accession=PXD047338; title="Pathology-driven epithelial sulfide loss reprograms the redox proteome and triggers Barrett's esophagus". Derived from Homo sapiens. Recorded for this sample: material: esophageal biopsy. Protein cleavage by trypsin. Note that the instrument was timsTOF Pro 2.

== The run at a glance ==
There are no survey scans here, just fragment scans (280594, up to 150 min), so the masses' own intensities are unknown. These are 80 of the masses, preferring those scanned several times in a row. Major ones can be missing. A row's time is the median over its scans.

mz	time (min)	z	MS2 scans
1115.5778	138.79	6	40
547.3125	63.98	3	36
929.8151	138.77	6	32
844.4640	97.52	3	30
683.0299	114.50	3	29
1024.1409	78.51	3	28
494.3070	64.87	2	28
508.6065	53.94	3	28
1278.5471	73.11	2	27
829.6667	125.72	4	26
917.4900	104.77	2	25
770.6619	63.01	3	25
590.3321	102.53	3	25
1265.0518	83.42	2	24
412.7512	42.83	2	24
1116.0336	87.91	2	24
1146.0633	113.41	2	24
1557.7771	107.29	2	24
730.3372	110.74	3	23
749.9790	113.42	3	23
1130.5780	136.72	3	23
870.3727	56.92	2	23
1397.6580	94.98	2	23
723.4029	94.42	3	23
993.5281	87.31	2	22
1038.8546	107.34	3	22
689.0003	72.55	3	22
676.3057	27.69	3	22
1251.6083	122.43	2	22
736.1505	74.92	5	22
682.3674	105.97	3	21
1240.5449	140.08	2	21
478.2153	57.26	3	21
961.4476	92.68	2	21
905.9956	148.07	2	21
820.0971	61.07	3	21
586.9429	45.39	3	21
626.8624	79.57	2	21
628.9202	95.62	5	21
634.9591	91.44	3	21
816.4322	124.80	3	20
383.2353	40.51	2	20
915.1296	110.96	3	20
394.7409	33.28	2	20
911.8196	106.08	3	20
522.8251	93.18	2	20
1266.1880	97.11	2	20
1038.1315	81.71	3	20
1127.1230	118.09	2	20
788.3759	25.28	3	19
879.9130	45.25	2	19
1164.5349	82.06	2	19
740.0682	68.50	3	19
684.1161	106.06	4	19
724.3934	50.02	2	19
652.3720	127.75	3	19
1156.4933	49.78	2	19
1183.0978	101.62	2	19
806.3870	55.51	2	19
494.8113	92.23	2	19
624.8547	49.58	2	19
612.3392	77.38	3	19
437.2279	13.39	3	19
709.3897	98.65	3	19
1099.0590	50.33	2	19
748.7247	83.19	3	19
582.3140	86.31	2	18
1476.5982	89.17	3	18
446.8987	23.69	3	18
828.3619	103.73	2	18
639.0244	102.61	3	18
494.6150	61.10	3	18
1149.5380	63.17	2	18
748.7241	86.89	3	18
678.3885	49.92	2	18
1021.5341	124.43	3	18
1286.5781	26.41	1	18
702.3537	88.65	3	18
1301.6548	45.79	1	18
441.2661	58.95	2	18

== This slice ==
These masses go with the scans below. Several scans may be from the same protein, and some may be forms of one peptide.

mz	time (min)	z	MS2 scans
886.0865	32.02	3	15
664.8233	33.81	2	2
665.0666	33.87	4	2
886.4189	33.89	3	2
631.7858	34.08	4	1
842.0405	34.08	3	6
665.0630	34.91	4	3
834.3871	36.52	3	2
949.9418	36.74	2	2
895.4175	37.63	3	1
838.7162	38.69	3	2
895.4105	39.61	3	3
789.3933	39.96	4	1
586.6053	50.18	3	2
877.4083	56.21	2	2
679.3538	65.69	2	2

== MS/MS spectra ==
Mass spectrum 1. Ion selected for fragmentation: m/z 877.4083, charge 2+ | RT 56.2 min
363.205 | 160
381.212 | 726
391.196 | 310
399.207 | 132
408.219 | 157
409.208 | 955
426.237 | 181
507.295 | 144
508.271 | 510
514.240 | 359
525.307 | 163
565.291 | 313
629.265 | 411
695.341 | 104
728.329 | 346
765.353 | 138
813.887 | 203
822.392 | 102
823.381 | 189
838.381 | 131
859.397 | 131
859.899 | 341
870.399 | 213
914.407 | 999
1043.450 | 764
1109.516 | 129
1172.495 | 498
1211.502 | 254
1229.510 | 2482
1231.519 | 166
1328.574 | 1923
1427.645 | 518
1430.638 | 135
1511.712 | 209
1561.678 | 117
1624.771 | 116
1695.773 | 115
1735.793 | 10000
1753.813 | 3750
Likeliest peptide: QPTVVGEEWVDDHSR
Conf.: 99%
Protein: Cornulin (CRNN, Q9UBG3)
Peaks accounted for: 399.207 [y3] | 408.219 [b4-H2O] | 409.208 [b4-NH3] | 426.237 [b4] | 507.295 [b5-H2O] | 508.271 [b5-NH3] | 514.240 [y4] | 525.307 [b5] | 565.291 [b6-NH3] | 629.265 [y5] | 728.329 [y6] | 822.392 [b8-H2O] | 823.381 [b8-NH3] | 914.407 [y7] | 1043.450 [y8] | 1172.495 [y9] | 1211.502 [y10-H2O] | 1229.510 [y10] | 1328.574 [y11] | 1427.645 [y12] | 1561.678 [b14-H2O] | 1753.813 [precursor]

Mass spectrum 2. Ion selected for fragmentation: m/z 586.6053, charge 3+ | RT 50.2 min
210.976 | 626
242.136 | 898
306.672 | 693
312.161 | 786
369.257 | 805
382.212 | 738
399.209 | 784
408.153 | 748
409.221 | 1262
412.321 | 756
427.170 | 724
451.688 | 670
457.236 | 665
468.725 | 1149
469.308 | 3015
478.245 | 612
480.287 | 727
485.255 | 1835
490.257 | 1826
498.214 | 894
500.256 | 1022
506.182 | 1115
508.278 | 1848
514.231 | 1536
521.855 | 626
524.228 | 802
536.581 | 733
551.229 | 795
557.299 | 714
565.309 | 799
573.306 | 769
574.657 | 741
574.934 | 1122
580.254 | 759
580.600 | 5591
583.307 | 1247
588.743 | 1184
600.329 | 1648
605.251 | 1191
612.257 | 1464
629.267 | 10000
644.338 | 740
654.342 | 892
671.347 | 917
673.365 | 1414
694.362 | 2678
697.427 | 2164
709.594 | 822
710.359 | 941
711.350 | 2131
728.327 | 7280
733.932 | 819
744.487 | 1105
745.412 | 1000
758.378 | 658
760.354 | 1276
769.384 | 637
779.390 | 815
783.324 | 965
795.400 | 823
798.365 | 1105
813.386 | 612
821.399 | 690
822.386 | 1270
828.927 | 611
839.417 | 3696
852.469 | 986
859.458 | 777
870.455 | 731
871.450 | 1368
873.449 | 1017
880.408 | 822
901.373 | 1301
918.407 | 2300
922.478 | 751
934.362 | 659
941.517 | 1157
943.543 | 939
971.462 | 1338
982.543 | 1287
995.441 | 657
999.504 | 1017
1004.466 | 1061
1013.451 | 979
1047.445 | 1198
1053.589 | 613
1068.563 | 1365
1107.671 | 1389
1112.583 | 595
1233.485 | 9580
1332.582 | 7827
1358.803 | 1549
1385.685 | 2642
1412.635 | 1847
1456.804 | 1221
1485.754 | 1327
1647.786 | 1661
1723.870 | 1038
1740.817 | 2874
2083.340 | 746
Relative to scan 1, the neutral mass is about 3.99 Da heavier. The peaks in common include that scan's y3, y4, y5 and y6. Moved by the same mass: that scan's y7 to 918.407, y8 to 1047.445, y11 to 1332.582.
Likeliest peptide: QPTVVGEEW(kyn)VDDHSR
Conf.: 90%
Protein: Cornulin (CRNN, Q9UBG3)
Peaks accounted for: 399.209 [y3] | 508.278 [b5-NH3] | 514.231 [y4] | 524.228 [y8^2] | 580.600 [precursor-H2O^3] | 583.307 [PTVVGE internal] | 588.743 [y9^2] | 629.267 [y5] | 728.327 [y6] | 822.386 [b8-H2O] | 901.373 [y7-NH3] | 918.407 [y7] | 1013.451 [b9-NH3] | 1047.445 [y8] | 1332.582 [y11]

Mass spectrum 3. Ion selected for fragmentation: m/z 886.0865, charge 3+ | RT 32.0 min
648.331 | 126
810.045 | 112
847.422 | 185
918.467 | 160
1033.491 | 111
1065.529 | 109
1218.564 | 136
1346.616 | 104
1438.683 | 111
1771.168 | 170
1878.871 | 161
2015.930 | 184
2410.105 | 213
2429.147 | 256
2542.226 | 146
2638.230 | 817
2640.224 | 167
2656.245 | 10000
Likeliest peptide: LDQGNLHTSVSSAQGQDAAQSEEKR
Conf.: 90%
Protein: Cornulin (CRNN, Q9UBG3)
Peaks accounted for: 648.331 [y5] | 810.045 [y23^3] | 847.422 [y7] | 918.467 [y8] | 1033.491 [y9] | 1065.529 [b10] | 1218.564 [y11] | 1346.616 [y12] | 1438.683 [b14] | 1878.871 [y18] | 2015.930 [y19] | 2410.105 [y23-H2O] | 2656.245 [precursor]

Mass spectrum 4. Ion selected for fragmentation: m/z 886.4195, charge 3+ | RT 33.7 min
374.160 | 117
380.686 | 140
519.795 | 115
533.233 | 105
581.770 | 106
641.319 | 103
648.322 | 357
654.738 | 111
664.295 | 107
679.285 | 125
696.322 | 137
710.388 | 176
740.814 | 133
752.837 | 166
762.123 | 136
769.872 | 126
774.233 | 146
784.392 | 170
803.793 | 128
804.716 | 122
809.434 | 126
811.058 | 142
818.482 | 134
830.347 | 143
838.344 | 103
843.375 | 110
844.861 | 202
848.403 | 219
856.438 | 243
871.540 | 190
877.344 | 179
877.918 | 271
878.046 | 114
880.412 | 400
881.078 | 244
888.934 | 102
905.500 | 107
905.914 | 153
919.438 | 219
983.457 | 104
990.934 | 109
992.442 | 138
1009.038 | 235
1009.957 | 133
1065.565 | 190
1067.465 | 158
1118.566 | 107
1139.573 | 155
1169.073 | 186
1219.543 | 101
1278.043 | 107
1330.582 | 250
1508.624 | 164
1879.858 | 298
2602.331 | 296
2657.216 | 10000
Relative to scan 3, the neutral mass is about 1.00 Da heavier. The peaks in common include that scan's y5. Shifted by that mass: that scan's y7 to 848.403, y11 to 1219.543, y18 to 1879.858.
Likeliest peptide: LDQGNLHTSVSSAQGQDAAQ(deam)SEEKR
Conf.: 85%
Protein: Cornulin (CRNN, Q9UBG3)
Peaks accounted for: 380.686 [b7-H2O^2] | 581.770 [y10^2] | 641.319 [b6] | 648.322 [y5] | 848.403 [y7] | 880.412 [precursor-H2O^3] | 919.438 [y8] | 1219.543 [y11] | 1330.582 [y12-NH3] | 1879.858 [y18] | 2657.216 [precursor]

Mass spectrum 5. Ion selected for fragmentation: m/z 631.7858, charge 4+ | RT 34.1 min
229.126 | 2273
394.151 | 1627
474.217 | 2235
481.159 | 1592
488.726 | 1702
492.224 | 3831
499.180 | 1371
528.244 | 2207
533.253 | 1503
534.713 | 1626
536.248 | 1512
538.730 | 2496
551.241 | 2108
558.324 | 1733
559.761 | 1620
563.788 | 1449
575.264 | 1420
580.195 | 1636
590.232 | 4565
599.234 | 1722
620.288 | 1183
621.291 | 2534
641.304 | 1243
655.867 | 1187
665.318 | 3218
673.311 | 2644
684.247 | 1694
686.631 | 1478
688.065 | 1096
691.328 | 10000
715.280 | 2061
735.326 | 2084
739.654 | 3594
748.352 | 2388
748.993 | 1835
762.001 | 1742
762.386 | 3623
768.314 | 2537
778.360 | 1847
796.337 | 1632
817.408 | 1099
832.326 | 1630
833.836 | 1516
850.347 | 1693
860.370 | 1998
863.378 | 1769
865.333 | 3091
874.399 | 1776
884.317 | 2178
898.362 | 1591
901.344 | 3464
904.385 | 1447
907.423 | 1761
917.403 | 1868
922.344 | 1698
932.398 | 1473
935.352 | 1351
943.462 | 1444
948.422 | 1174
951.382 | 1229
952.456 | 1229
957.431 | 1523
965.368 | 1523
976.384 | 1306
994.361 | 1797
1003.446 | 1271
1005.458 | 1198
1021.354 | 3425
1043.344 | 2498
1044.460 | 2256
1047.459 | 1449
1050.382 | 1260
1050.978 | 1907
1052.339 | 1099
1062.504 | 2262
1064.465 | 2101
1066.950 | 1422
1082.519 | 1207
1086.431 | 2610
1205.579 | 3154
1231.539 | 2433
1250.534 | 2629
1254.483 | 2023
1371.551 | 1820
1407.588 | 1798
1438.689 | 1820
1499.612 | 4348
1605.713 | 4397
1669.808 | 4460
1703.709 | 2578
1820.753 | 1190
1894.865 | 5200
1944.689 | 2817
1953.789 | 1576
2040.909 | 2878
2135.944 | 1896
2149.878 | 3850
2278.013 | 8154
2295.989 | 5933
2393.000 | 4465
Likeliest peptide: LDQGNLHTSVSSAQGQDAAQSEEK + an aluminium ion in place of three protons (+23.958 Da) (site open)
Conf.: 40%
Protein: Cornulin (CRNN, Q9UBG3), if the peptide is right
Peaks accounted for: 474.217 [y4-H2O] | 492.224 [y4] | 528.244 [b5] | 534.713 [y10-H2O^2] | 599.234 [y11-NH3^2] | 620.288 [y5] | 673.311 [y6-H2O] | 691.328 [y6] | 748.352 [b15^2] | 884.317 [y8-NH3] | 901.344 [y8] | 917.403 [b18^2] | 1047.459 [y20-NH3^2] | 1086.431 [y10] | 1438.689 [b14] | 2278.013 [y22-H2O] | 2295.989 [y22] | 2393.000 [y23-H2O]

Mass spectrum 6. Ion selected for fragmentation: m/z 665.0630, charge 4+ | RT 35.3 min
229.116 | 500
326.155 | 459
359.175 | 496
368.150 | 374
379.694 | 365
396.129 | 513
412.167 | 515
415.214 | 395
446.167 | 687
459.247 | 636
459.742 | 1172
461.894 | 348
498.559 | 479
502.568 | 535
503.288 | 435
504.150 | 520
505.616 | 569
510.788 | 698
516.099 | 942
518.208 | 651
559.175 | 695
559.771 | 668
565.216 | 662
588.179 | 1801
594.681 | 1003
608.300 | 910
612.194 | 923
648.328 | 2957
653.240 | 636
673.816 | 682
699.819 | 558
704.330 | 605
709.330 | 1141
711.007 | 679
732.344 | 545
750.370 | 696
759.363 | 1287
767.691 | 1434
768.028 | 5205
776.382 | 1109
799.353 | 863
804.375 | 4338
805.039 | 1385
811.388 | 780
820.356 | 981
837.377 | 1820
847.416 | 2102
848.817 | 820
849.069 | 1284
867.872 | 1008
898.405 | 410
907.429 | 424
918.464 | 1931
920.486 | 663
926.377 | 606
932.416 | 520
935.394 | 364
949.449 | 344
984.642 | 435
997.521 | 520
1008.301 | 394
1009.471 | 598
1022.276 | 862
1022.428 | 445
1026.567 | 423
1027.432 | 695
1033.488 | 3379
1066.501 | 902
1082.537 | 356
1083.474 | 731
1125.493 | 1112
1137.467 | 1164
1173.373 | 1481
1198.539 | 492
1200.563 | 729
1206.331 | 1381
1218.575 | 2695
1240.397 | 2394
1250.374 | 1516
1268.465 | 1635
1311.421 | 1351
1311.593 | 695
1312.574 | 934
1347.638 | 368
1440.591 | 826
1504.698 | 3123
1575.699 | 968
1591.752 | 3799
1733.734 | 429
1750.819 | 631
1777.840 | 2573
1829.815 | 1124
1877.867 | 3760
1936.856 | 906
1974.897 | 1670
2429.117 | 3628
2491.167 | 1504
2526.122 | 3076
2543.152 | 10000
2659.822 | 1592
Against scan 3, this peptide measures about 0.99 Da heavier. The peaks in common include scan 3's y5, y7, y8, y9 and y11. Shifted by that mass: that scan's b10 to 1066.501.
Likeliest peptide: LDQGN(deam)LHTSVSSAQGQDAAQSEEKR
Conf.: 70%
Alternative assignments: LDQ(deam)GNLHTSVSSAQGQDAAQSEEKR (confidence 25%)
The fragments leave the site open.
Protein: Cornulin (CRNN, Q9UBG3)
Fragments explained for the first candidate: 229.116 [b2] | 379.694 [y6-H2O^2] | 415.214 [y7-H2O^2] | 459.742 [y8^2] | 648.328 [y5] | 673.816 [y12^2] | 709.330 [y13^2] | 759.363 [y6-NH3] | 767.691 [y22^3] | 776.382 [y6] | 804.375 [b16-NH3^2] | 837.377 [y16-NH3^2] | 847.416 [y7] | 918.464 [y8] | 932.416 [b19-H2O^2] | 949.449 [b9-H2O] | 1033.488 [y9] | 1066.501 [b10] | 1200.563 [y11-H2O] | 1218.575 [y11] | 1311.593 [b13] | 1504.698 [y14] | 1591.752 [y15] | 1777.840 [y17] | 2429.117 [y23] | 2526.122 [y24-H2O]

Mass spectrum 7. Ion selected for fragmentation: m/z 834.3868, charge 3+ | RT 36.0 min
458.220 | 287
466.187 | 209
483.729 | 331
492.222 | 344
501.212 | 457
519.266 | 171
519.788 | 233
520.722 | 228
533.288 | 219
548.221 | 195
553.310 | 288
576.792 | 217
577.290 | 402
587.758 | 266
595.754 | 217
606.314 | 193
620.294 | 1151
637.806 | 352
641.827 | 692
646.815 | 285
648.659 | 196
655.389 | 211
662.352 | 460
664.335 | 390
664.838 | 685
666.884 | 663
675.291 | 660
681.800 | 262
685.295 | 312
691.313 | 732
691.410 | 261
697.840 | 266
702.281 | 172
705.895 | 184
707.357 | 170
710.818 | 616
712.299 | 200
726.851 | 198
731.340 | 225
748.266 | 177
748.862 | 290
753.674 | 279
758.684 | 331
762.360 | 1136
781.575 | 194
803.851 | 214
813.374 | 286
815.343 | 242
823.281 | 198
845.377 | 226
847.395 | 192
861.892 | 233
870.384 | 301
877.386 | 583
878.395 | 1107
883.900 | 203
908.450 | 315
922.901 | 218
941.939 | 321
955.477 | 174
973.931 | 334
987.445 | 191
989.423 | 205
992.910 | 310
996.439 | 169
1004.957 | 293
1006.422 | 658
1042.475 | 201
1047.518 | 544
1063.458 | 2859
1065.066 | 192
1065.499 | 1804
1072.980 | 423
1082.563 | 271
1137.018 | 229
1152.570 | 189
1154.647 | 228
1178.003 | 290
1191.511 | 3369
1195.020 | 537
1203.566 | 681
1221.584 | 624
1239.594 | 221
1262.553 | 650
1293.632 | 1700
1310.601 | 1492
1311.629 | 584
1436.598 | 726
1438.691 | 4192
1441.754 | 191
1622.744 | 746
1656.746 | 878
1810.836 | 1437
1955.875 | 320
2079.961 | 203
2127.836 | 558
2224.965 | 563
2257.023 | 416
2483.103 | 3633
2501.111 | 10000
Against scan 3, this peptide measures about 155.10 Da lighter. The peaks in common include scan 3's b14. Shifted by that mass: scan 3's y11 to 1063.458 (y10 here), y12 to 1191.511 (y11 here).
Likeliest peptide: LDQGNLHTSVSSAQGQ(deam)DAAQSEEK
Conf.: 98%
Protein: Cornulin (CRNN, Q9UBG3)
Peaks accounted for: 483.729 [b9^2] | 492.222 [y4] | 576.792 [b11^2] | 587.758 [y11-NH3^2] | 620.294 [y5] | 646.815 [b13-H2O^2] | 675.291 [y13^2] | 691.313 [y6] | 762.360 [y7] | 861.892 [b17-NH3^2] | 870.384 [b17^2] | 877.386 [y8] | 987.445 [y19^2] | 989.423 [y9-NH3] | 996.439 [b20-H2O^2] | 1006.422 [y9] | 1047.518 [b10-H2O] | 1063.458 [y10] | 1072.980 [y21^2] | 1137.018 [y22^2] | 1152.570 [b11] | 1178.003 [b23^2] | 1191.511 [y11] | 1221.584 [b12-H2O] | 1239.594 [b12] | 1262.553 [y12] | 1293.632 [b13-NH3] | 1436.598 [y14] | 1438.691 [b14] | 1622.744 [y16] | 1810.836 [b18] | 1955.875 [y19-H2O] | 2079.961 [b21-NH3]

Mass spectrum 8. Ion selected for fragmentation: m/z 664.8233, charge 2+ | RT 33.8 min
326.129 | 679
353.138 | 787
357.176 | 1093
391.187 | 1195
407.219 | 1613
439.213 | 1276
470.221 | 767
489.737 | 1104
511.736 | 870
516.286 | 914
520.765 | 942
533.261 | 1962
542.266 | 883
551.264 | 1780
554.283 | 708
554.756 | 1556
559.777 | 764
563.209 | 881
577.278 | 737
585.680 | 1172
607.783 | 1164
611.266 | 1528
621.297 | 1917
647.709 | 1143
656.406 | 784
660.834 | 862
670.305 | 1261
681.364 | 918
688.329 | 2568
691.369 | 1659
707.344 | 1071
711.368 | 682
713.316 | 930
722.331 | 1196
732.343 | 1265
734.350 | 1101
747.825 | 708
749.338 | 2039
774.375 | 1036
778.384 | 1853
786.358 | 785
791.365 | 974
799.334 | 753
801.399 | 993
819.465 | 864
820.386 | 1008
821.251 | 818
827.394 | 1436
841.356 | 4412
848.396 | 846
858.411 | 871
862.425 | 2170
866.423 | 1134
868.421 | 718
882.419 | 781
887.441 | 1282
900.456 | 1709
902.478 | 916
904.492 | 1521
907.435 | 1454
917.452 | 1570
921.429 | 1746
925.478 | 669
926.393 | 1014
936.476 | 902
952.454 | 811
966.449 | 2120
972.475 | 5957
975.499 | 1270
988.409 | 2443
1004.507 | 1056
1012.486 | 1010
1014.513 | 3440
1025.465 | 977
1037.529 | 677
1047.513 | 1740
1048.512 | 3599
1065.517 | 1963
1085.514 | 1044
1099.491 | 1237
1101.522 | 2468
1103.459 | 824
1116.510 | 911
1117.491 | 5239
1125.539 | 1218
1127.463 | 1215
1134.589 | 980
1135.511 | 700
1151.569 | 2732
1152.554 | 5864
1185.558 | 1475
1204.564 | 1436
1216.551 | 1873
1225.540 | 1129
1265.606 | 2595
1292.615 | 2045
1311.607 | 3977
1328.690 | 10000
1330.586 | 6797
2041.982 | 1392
Against scan 3, this peptide measures about 1327.61 Da lighter. Recurring here: that scan's b10. Moved by the same mass: scan 3's y18 to 551.264 (y6 here), y19 to 688.329 (y7 here).
Likeliest peptide: LDQGNLHTSVSSA
Conf.: 99%
Protein: Cornulin (CRNN, Q9UBG3)
Peaks accounted for: 357.176 [b3] | 533.261 [b10^2] | 542.266 [y11-NH3^2] | 551.264 [y6] | 670.305 [y7-H2O] | 688.329 [y7] | 778.384 [b7] | 801.399 [y8] | 966.449 [b9] | 972.475 [y10] | 1037.529 [a10] | 1047.513 [b10-H2O] | 1048.512 [b10-NH3] | 1065.517 [b10] | 1135.511 [b11-NH3] | 1152.554 [b11]

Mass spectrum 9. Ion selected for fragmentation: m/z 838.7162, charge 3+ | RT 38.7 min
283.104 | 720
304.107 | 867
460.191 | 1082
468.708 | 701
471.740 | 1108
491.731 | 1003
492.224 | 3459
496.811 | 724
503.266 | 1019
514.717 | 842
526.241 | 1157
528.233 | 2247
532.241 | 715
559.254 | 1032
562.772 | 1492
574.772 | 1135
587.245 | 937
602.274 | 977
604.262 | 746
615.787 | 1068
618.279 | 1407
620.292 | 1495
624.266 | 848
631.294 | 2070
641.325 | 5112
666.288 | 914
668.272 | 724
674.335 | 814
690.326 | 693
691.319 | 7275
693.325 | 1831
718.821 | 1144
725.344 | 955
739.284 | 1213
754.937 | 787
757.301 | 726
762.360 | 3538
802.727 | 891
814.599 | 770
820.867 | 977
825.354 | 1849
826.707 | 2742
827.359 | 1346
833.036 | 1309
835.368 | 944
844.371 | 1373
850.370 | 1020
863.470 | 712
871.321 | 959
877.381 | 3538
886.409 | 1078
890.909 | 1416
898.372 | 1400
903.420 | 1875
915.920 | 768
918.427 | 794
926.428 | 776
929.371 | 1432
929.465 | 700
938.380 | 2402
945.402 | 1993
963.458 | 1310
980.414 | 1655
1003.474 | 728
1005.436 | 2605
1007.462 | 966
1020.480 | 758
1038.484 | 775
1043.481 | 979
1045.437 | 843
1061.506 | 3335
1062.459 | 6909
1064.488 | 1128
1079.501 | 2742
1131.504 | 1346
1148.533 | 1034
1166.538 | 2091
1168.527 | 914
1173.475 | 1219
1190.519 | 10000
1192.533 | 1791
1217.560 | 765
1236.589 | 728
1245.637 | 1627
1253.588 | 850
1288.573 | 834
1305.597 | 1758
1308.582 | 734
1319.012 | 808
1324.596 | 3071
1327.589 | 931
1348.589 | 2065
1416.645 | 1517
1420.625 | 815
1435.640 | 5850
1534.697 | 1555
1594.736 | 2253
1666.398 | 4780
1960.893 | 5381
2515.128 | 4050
Likeliest peptide: none found

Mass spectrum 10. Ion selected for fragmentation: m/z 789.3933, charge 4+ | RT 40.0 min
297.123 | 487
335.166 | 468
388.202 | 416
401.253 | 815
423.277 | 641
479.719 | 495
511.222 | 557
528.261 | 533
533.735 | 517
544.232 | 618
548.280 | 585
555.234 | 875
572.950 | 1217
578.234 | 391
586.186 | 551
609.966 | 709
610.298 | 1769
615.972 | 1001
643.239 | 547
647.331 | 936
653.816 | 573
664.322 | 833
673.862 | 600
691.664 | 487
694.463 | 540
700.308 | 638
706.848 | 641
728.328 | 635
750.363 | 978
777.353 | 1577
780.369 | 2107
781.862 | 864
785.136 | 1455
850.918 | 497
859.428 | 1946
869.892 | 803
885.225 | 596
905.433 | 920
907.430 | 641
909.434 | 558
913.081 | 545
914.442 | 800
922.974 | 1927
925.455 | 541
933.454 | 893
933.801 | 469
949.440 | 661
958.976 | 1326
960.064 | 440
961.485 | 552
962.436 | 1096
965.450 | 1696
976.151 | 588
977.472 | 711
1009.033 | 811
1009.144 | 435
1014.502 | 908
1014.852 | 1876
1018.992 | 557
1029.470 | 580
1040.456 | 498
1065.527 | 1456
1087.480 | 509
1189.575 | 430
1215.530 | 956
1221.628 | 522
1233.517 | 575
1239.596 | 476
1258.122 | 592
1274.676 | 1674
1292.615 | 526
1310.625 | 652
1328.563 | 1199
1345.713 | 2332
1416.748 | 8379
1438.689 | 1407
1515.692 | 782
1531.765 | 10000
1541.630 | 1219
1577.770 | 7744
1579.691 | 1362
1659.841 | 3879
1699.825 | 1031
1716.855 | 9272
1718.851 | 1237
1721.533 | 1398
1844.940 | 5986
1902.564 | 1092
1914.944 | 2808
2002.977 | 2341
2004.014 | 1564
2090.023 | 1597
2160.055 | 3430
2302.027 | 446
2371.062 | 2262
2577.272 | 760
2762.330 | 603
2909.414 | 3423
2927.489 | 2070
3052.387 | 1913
Against scan 3, the neutral mass is about 498.31 Da heavier. Shared peaks include scan 3's b10 and b14. Shifted by that mass: that scan's y7 to 1345.713 (y12 here), y8 to 1416.748 (y13 here), y9 to 1531.765 (y14 here), y11 to 1716.855 (y16 here), y12 to 1844.940 (y17 here).
Likeliest peptide: LDQGNLHTSVSSAQGQDAAQSEEKRGITAR
Conf.: 99%
Protein: Cornulin (CRNN, Q9UBG3)
Peaks accounted for: 401.253 [y7^2] | 511.222 [b5-NH3] | 572.950 [y16^3] | 785.136 [precursor-NH3^4] | 869.892 [b17^2] | 905.433 [b18^2] | 914.442 [y26^3] | 922.974 [y17^2] | 933.454 [y27^3] | 949.440 [b9-NH3] | 976.151 [y28^3] | 1014.502 [y29^3] | 1065.527 [b10] | 1239.596 [b12] | 1274.676 [y11] | 1292.615 [b13-H2O] | 1310.625 [b13] | 1345.713 [y12] | 1416.748 [y13] | 1438.689 [b14] | 1531.765 [y14] | 1577.770 [precursor^2] | 1659.841 [y15] | 1699.825 [y16-NH3] | 1716.855 [y16] | 1844.940 [y17] | 2002.977 [y19] | 2090.023 [y20] | 2909.414 [b28]

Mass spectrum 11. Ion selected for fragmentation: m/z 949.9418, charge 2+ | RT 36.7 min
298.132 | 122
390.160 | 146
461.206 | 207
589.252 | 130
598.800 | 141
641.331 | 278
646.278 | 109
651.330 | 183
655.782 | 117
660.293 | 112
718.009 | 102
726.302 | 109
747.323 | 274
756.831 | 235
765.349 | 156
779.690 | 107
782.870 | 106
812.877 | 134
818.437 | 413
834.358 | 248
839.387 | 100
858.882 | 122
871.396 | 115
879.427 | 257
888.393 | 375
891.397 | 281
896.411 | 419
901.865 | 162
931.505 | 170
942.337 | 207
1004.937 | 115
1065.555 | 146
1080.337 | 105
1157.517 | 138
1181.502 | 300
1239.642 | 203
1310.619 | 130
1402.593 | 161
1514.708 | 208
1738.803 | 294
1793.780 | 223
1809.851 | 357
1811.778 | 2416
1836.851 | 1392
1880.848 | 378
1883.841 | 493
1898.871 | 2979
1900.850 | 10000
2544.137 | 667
Against scan 10, this peptide measures about 1255.68 Da lighter. Recurring here: that scan's b13. Shifted by that mass: that scan's y17 to 589.252 (y6 here), y20 to 834.358 (y9 here).
Likeliest peptide: LDQGNLHTSVSSAQGQDAA
Conf.: 90%
Protein: Cornulin (CRNN, Q9UBG3)
Peaks accounted for: 461.206 [y5] | 589.252 [y6] | 641.331 [b6] | 660.293 [y7] | 747.323 [y8] | 834.358 [y9] | 879.427 [b8] | 896.411 [b18-H2O^2] | 1310.619 [b13] | 1738.803 [b17] | 1809.851 [b18] | 1898.871 [precursor]

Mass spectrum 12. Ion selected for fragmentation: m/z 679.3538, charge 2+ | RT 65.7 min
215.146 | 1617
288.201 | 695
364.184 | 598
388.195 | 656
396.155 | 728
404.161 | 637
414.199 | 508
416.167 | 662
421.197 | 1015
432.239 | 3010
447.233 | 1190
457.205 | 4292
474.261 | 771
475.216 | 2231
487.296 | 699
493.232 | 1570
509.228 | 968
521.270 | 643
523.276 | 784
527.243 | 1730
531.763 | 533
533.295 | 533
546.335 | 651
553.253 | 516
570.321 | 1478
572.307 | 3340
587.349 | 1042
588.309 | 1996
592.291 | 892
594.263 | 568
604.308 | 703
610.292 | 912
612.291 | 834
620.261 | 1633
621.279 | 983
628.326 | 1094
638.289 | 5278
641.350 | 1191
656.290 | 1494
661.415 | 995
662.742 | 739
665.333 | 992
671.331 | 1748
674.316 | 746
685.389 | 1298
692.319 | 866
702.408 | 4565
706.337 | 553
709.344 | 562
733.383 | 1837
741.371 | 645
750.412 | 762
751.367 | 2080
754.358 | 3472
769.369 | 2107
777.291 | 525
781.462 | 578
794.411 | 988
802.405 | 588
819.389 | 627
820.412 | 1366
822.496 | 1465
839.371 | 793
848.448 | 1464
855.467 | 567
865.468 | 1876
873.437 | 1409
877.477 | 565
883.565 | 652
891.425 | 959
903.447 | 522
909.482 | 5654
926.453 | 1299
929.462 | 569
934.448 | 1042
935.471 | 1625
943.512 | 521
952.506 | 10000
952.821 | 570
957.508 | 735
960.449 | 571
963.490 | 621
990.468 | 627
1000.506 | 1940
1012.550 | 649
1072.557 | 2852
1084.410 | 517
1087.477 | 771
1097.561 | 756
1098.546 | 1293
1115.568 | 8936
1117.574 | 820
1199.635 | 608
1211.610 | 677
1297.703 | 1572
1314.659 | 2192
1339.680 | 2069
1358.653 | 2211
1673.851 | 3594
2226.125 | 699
Likeliest peptide: ELYSYLR(cit)STKP
Conf.: 90%
Protein: Cornulin (CRNN, Q9UBG3)
Peaks accounted for: 364.184 [LYS internal] | 432.239 [y4] | 474.261 [R(cit)STK internal] | 475.216 [b4-H2O] | 493.232 [b4] | 521.270 [SYLR(cit) internal] | 527.243 [LYSY internal] | 572.307 [y5-NH3] | 638.289 [b5-H2O] | 656.290 [b5] | 685.389 [y6-NH3] | 702.408 [y6] | 741.371 [a6] | 751.367 [b6-H2O] | 769.369 [b6] | 848.448 [y7-NH3] | 865.468 [y7] | 926.453 [b7] | 935.471 [y8-NH3] | 952.506 [y8] | 1097.561 [y9-H2O] | 1098.546 [y9-NH3] | 1115.568 [y9] | 1211.610 [y10-NH3]

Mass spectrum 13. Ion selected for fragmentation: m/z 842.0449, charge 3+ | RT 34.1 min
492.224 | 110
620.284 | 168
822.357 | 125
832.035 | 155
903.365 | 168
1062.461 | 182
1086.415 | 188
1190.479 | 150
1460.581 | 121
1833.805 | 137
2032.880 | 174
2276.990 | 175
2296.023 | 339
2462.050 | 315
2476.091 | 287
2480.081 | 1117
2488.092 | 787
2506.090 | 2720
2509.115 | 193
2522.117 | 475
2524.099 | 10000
Likeliest peptide: LDQGNLHTSVSSAQGQDAAQSEEK with an aluminium ion in place of three protons (+23.958 Da) (unlocalised)
Conf.: 40%
Protein: Cornulin (CRNN, Q9UBG3), if the peptide is right
Peaks accounted for: 492.224 [y4] | 620.284 [y5] | 1086.415 [y10] | 1833.805 [b18] | 2032.880 [b20] | 2296.023 [y22] | 2524.099 [precursor]

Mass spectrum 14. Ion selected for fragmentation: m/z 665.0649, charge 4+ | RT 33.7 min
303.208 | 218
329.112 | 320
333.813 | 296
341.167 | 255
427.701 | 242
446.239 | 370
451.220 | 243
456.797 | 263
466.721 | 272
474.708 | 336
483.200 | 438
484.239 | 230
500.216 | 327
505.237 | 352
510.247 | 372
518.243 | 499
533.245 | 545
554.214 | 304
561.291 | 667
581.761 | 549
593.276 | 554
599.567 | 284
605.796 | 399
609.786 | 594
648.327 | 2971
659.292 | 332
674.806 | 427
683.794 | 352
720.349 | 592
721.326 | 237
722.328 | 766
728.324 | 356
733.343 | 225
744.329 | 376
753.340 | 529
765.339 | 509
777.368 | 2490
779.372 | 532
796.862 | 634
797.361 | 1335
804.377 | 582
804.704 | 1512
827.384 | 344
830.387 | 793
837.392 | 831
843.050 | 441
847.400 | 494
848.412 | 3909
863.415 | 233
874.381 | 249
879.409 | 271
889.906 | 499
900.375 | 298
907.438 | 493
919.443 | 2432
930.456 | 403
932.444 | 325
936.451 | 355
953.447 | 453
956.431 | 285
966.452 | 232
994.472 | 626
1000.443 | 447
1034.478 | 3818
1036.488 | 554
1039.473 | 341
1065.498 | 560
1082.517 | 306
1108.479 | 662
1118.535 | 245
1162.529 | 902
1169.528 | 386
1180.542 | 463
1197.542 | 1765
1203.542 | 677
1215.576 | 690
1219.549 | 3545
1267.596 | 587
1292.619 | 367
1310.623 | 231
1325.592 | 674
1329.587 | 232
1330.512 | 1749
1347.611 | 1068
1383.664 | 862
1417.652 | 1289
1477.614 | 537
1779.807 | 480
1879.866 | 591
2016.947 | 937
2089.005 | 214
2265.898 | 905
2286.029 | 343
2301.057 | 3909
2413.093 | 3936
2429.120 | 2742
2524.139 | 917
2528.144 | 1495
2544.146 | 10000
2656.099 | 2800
Same neutral mass as scan 4, in a different charge state and at about the same time. The peaks in common include scan 4's y5, y7, y8, y10^2, y11 and y18.
Likeliest peptide: LDQGNLHTSVSSAQGQDAAQ(deam)SEEKR
Conf.: 99%
Protein: Cornulin (CRNN, Q9UBG3)
Peaks accounted for: 303.208 [y2] | 451.220 [y8-H2O^2] | 561.291 [y4] | 581.761 [y10^2] | 648.327 [y5] | 744.329 [y14-H2O^2] | 753.340 [y14^2] | 777.368 [y6] | 796.862 [y15^2] | 830.387 [y7-H2O] | 837.392 [y16-H2O^2] | 848.412 [y7] | 889.906 [y17^2] | 919.443 [y8] | 966.452 [b9] | 1000.443 [y19-NH3^2] | 1034.478 [y9] | 1065.498 [y20^2] | 1162.529 [y10] | 1219.549 [y11] | 1292.619 [b13-H2O] | 1310.623 [b13] | 1329.587 [y12-H2O] | 1347.611 [y12] | 1879.866 [y18] | 2301.057 [y22] | 2429.120 [y23] | 2544.146 [y24]

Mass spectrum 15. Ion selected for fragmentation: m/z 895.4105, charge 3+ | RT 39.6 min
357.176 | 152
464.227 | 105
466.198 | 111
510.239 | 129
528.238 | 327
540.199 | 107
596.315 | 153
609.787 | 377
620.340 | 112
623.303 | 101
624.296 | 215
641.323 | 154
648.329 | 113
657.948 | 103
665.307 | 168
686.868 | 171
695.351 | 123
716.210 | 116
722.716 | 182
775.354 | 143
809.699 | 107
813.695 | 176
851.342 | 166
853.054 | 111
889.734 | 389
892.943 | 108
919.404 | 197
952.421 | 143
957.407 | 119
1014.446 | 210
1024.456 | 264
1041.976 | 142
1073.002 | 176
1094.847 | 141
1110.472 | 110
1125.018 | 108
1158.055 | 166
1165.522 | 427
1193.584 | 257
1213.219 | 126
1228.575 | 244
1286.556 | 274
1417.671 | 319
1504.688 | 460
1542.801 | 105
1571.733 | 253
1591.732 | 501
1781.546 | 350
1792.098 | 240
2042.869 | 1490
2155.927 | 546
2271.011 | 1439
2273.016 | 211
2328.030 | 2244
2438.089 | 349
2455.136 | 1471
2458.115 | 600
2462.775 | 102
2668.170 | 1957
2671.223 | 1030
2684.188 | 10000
Likeliest peptide: LDQGNLHTS(fo)VSSAQGQDAAQSEEKR
Conf.: 20%
Alternative assignments: LDQGNLHT(fo)SVSSAQGQDAAQSEEKR (confidence 20%)
The fragments leave the site open.
Protein: Cornulin (CRNN, Q9UBG3), if the peptide is right
Fragments explained for the first candidate: 357.176 [b3] | 510.239 [b5-H2O] | 528.238 [b5] | 609.787 [y11^2] | 623.303 [b6-H2O] | 624.296 [b6-NH3] | 641.323 [b6] | 648.329 [y5] | 665.307 [y12-NH3^2] | 889.734 [precursor-NH3^3] | 919.404 [b18^2] | 1228.575 [y23^2] | 1417.671 [y13] | 1504.688 [y14] | 1591.732 [y15] | 2438.089 [y23-H2O]

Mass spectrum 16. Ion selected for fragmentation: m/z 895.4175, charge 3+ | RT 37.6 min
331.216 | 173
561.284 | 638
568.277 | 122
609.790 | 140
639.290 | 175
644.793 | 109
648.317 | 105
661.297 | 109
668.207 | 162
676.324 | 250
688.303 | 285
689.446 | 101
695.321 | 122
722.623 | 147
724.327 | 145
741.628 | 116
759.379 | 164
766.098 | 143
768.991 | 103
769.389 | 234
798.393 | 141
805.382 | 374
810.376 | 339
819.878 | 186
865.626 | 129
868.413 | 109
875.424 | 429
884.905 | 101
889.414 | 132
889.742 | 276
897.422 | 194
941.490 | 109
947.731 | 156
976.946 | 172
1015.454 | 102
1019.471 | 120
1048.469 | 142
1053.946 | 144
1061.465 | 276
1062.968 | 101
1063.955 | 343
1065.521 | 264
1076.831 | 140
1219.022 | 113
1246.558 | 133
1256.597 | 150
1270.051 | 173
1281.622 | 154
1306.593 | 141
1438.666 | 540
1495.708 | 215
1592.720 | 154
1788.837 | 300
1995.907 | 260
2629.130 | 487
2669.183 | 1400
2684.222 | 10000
Likeliest peptide: LDQGNLHTSVSSAQGQDAAQSEEK(fo)R
Conf.: 35%
Protein: Cornulin (CRNN, Q9UBG3), if the peptide is right
Peaks accounted for: 568.277 [b11-NH3^2] | 676.324 [y5] | 810.376 [y15^2] | 875.424 [y7] | 889.414 [precursor-H2O^3] | 889.742 [precursor-NH3^3] | 1048.469 [b21^2] | 1061.465 [y9] | 1065.521 [b10] | 1246.558 [y11] | 1438.666 [b14] | 1495.708 [b15] | 2684.222 [precursor]

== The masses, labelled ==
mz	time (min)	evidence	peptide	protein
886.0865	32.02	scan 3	LDQGNLHTSVSSAQGQDAAQSEEKR	CRNN
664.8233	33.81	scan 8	LDQGNLHTSVSSA	CRNN
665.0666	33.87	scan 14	LDQGNLHTSVSSAQGQDAAQ(deam)SEEKR	CRNN
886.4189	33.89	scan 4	LDQGNLHTSVSSAQGQDAAQ(deam)SEEKR	CRNN
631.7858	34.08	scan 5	LDQGNLHTSVSSAQGQDAAQSEEK and an aluminium ion in place of three protons (+23.958 Da), position not fixed by the fragments (only a guess)	CRNN, if the peptide is right
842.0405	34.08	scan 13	LDQGNLHTSVSSAQGQDAAQSEEK with an aluminium ion in place of three protons (+23.958 Da) (unlocalised) (only a guess)	CRNN, if the peptide is right
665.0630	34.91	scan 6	LDQGN(deam)LHTSVSSAQGQDAAQSEEKR (site uncertain)	CRNN
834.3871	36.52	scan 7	LDQGNLHTSVSSAQGQ(deam)DAAQSEEK	CRNN
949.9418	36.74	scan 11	LDQGNLHTSVSSAQGQDAA	CRNN
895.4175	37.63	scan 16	LDQGNLHTSVSSAQGQDAAQSEEK(fo)R (only a guess)	CRNN, if the peptide is right
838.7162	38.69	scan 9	no label	-
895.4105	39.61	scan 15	LDQGNLHTS(fo)VSSAQGQDAAQSEEKR (only a guess)	CRNN, if the peptide is right
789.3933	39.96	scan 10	LDQGNLHTSVSSAQGQDAAQSEEKRGITAR	CRNN
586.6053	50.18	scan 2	QPTVVGEEW(kyn)VDDHSR	CRNN
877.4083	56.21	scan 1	QPTVVGEEWVDDHSR	CRNN
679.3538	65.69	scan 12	ELYSYLR(cit)STKP	CRNN

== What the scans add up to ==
- Scans 1, 2, 3, 4, 6, 7, 8, 10, 11, 12 and 14: 7 peptides of Cornulin (CRNN, Q9UBG3). These scans cover residues 434-448 and 455-495 of its 495 residues. Scans 5, 13, 15 and 16 may belong here too.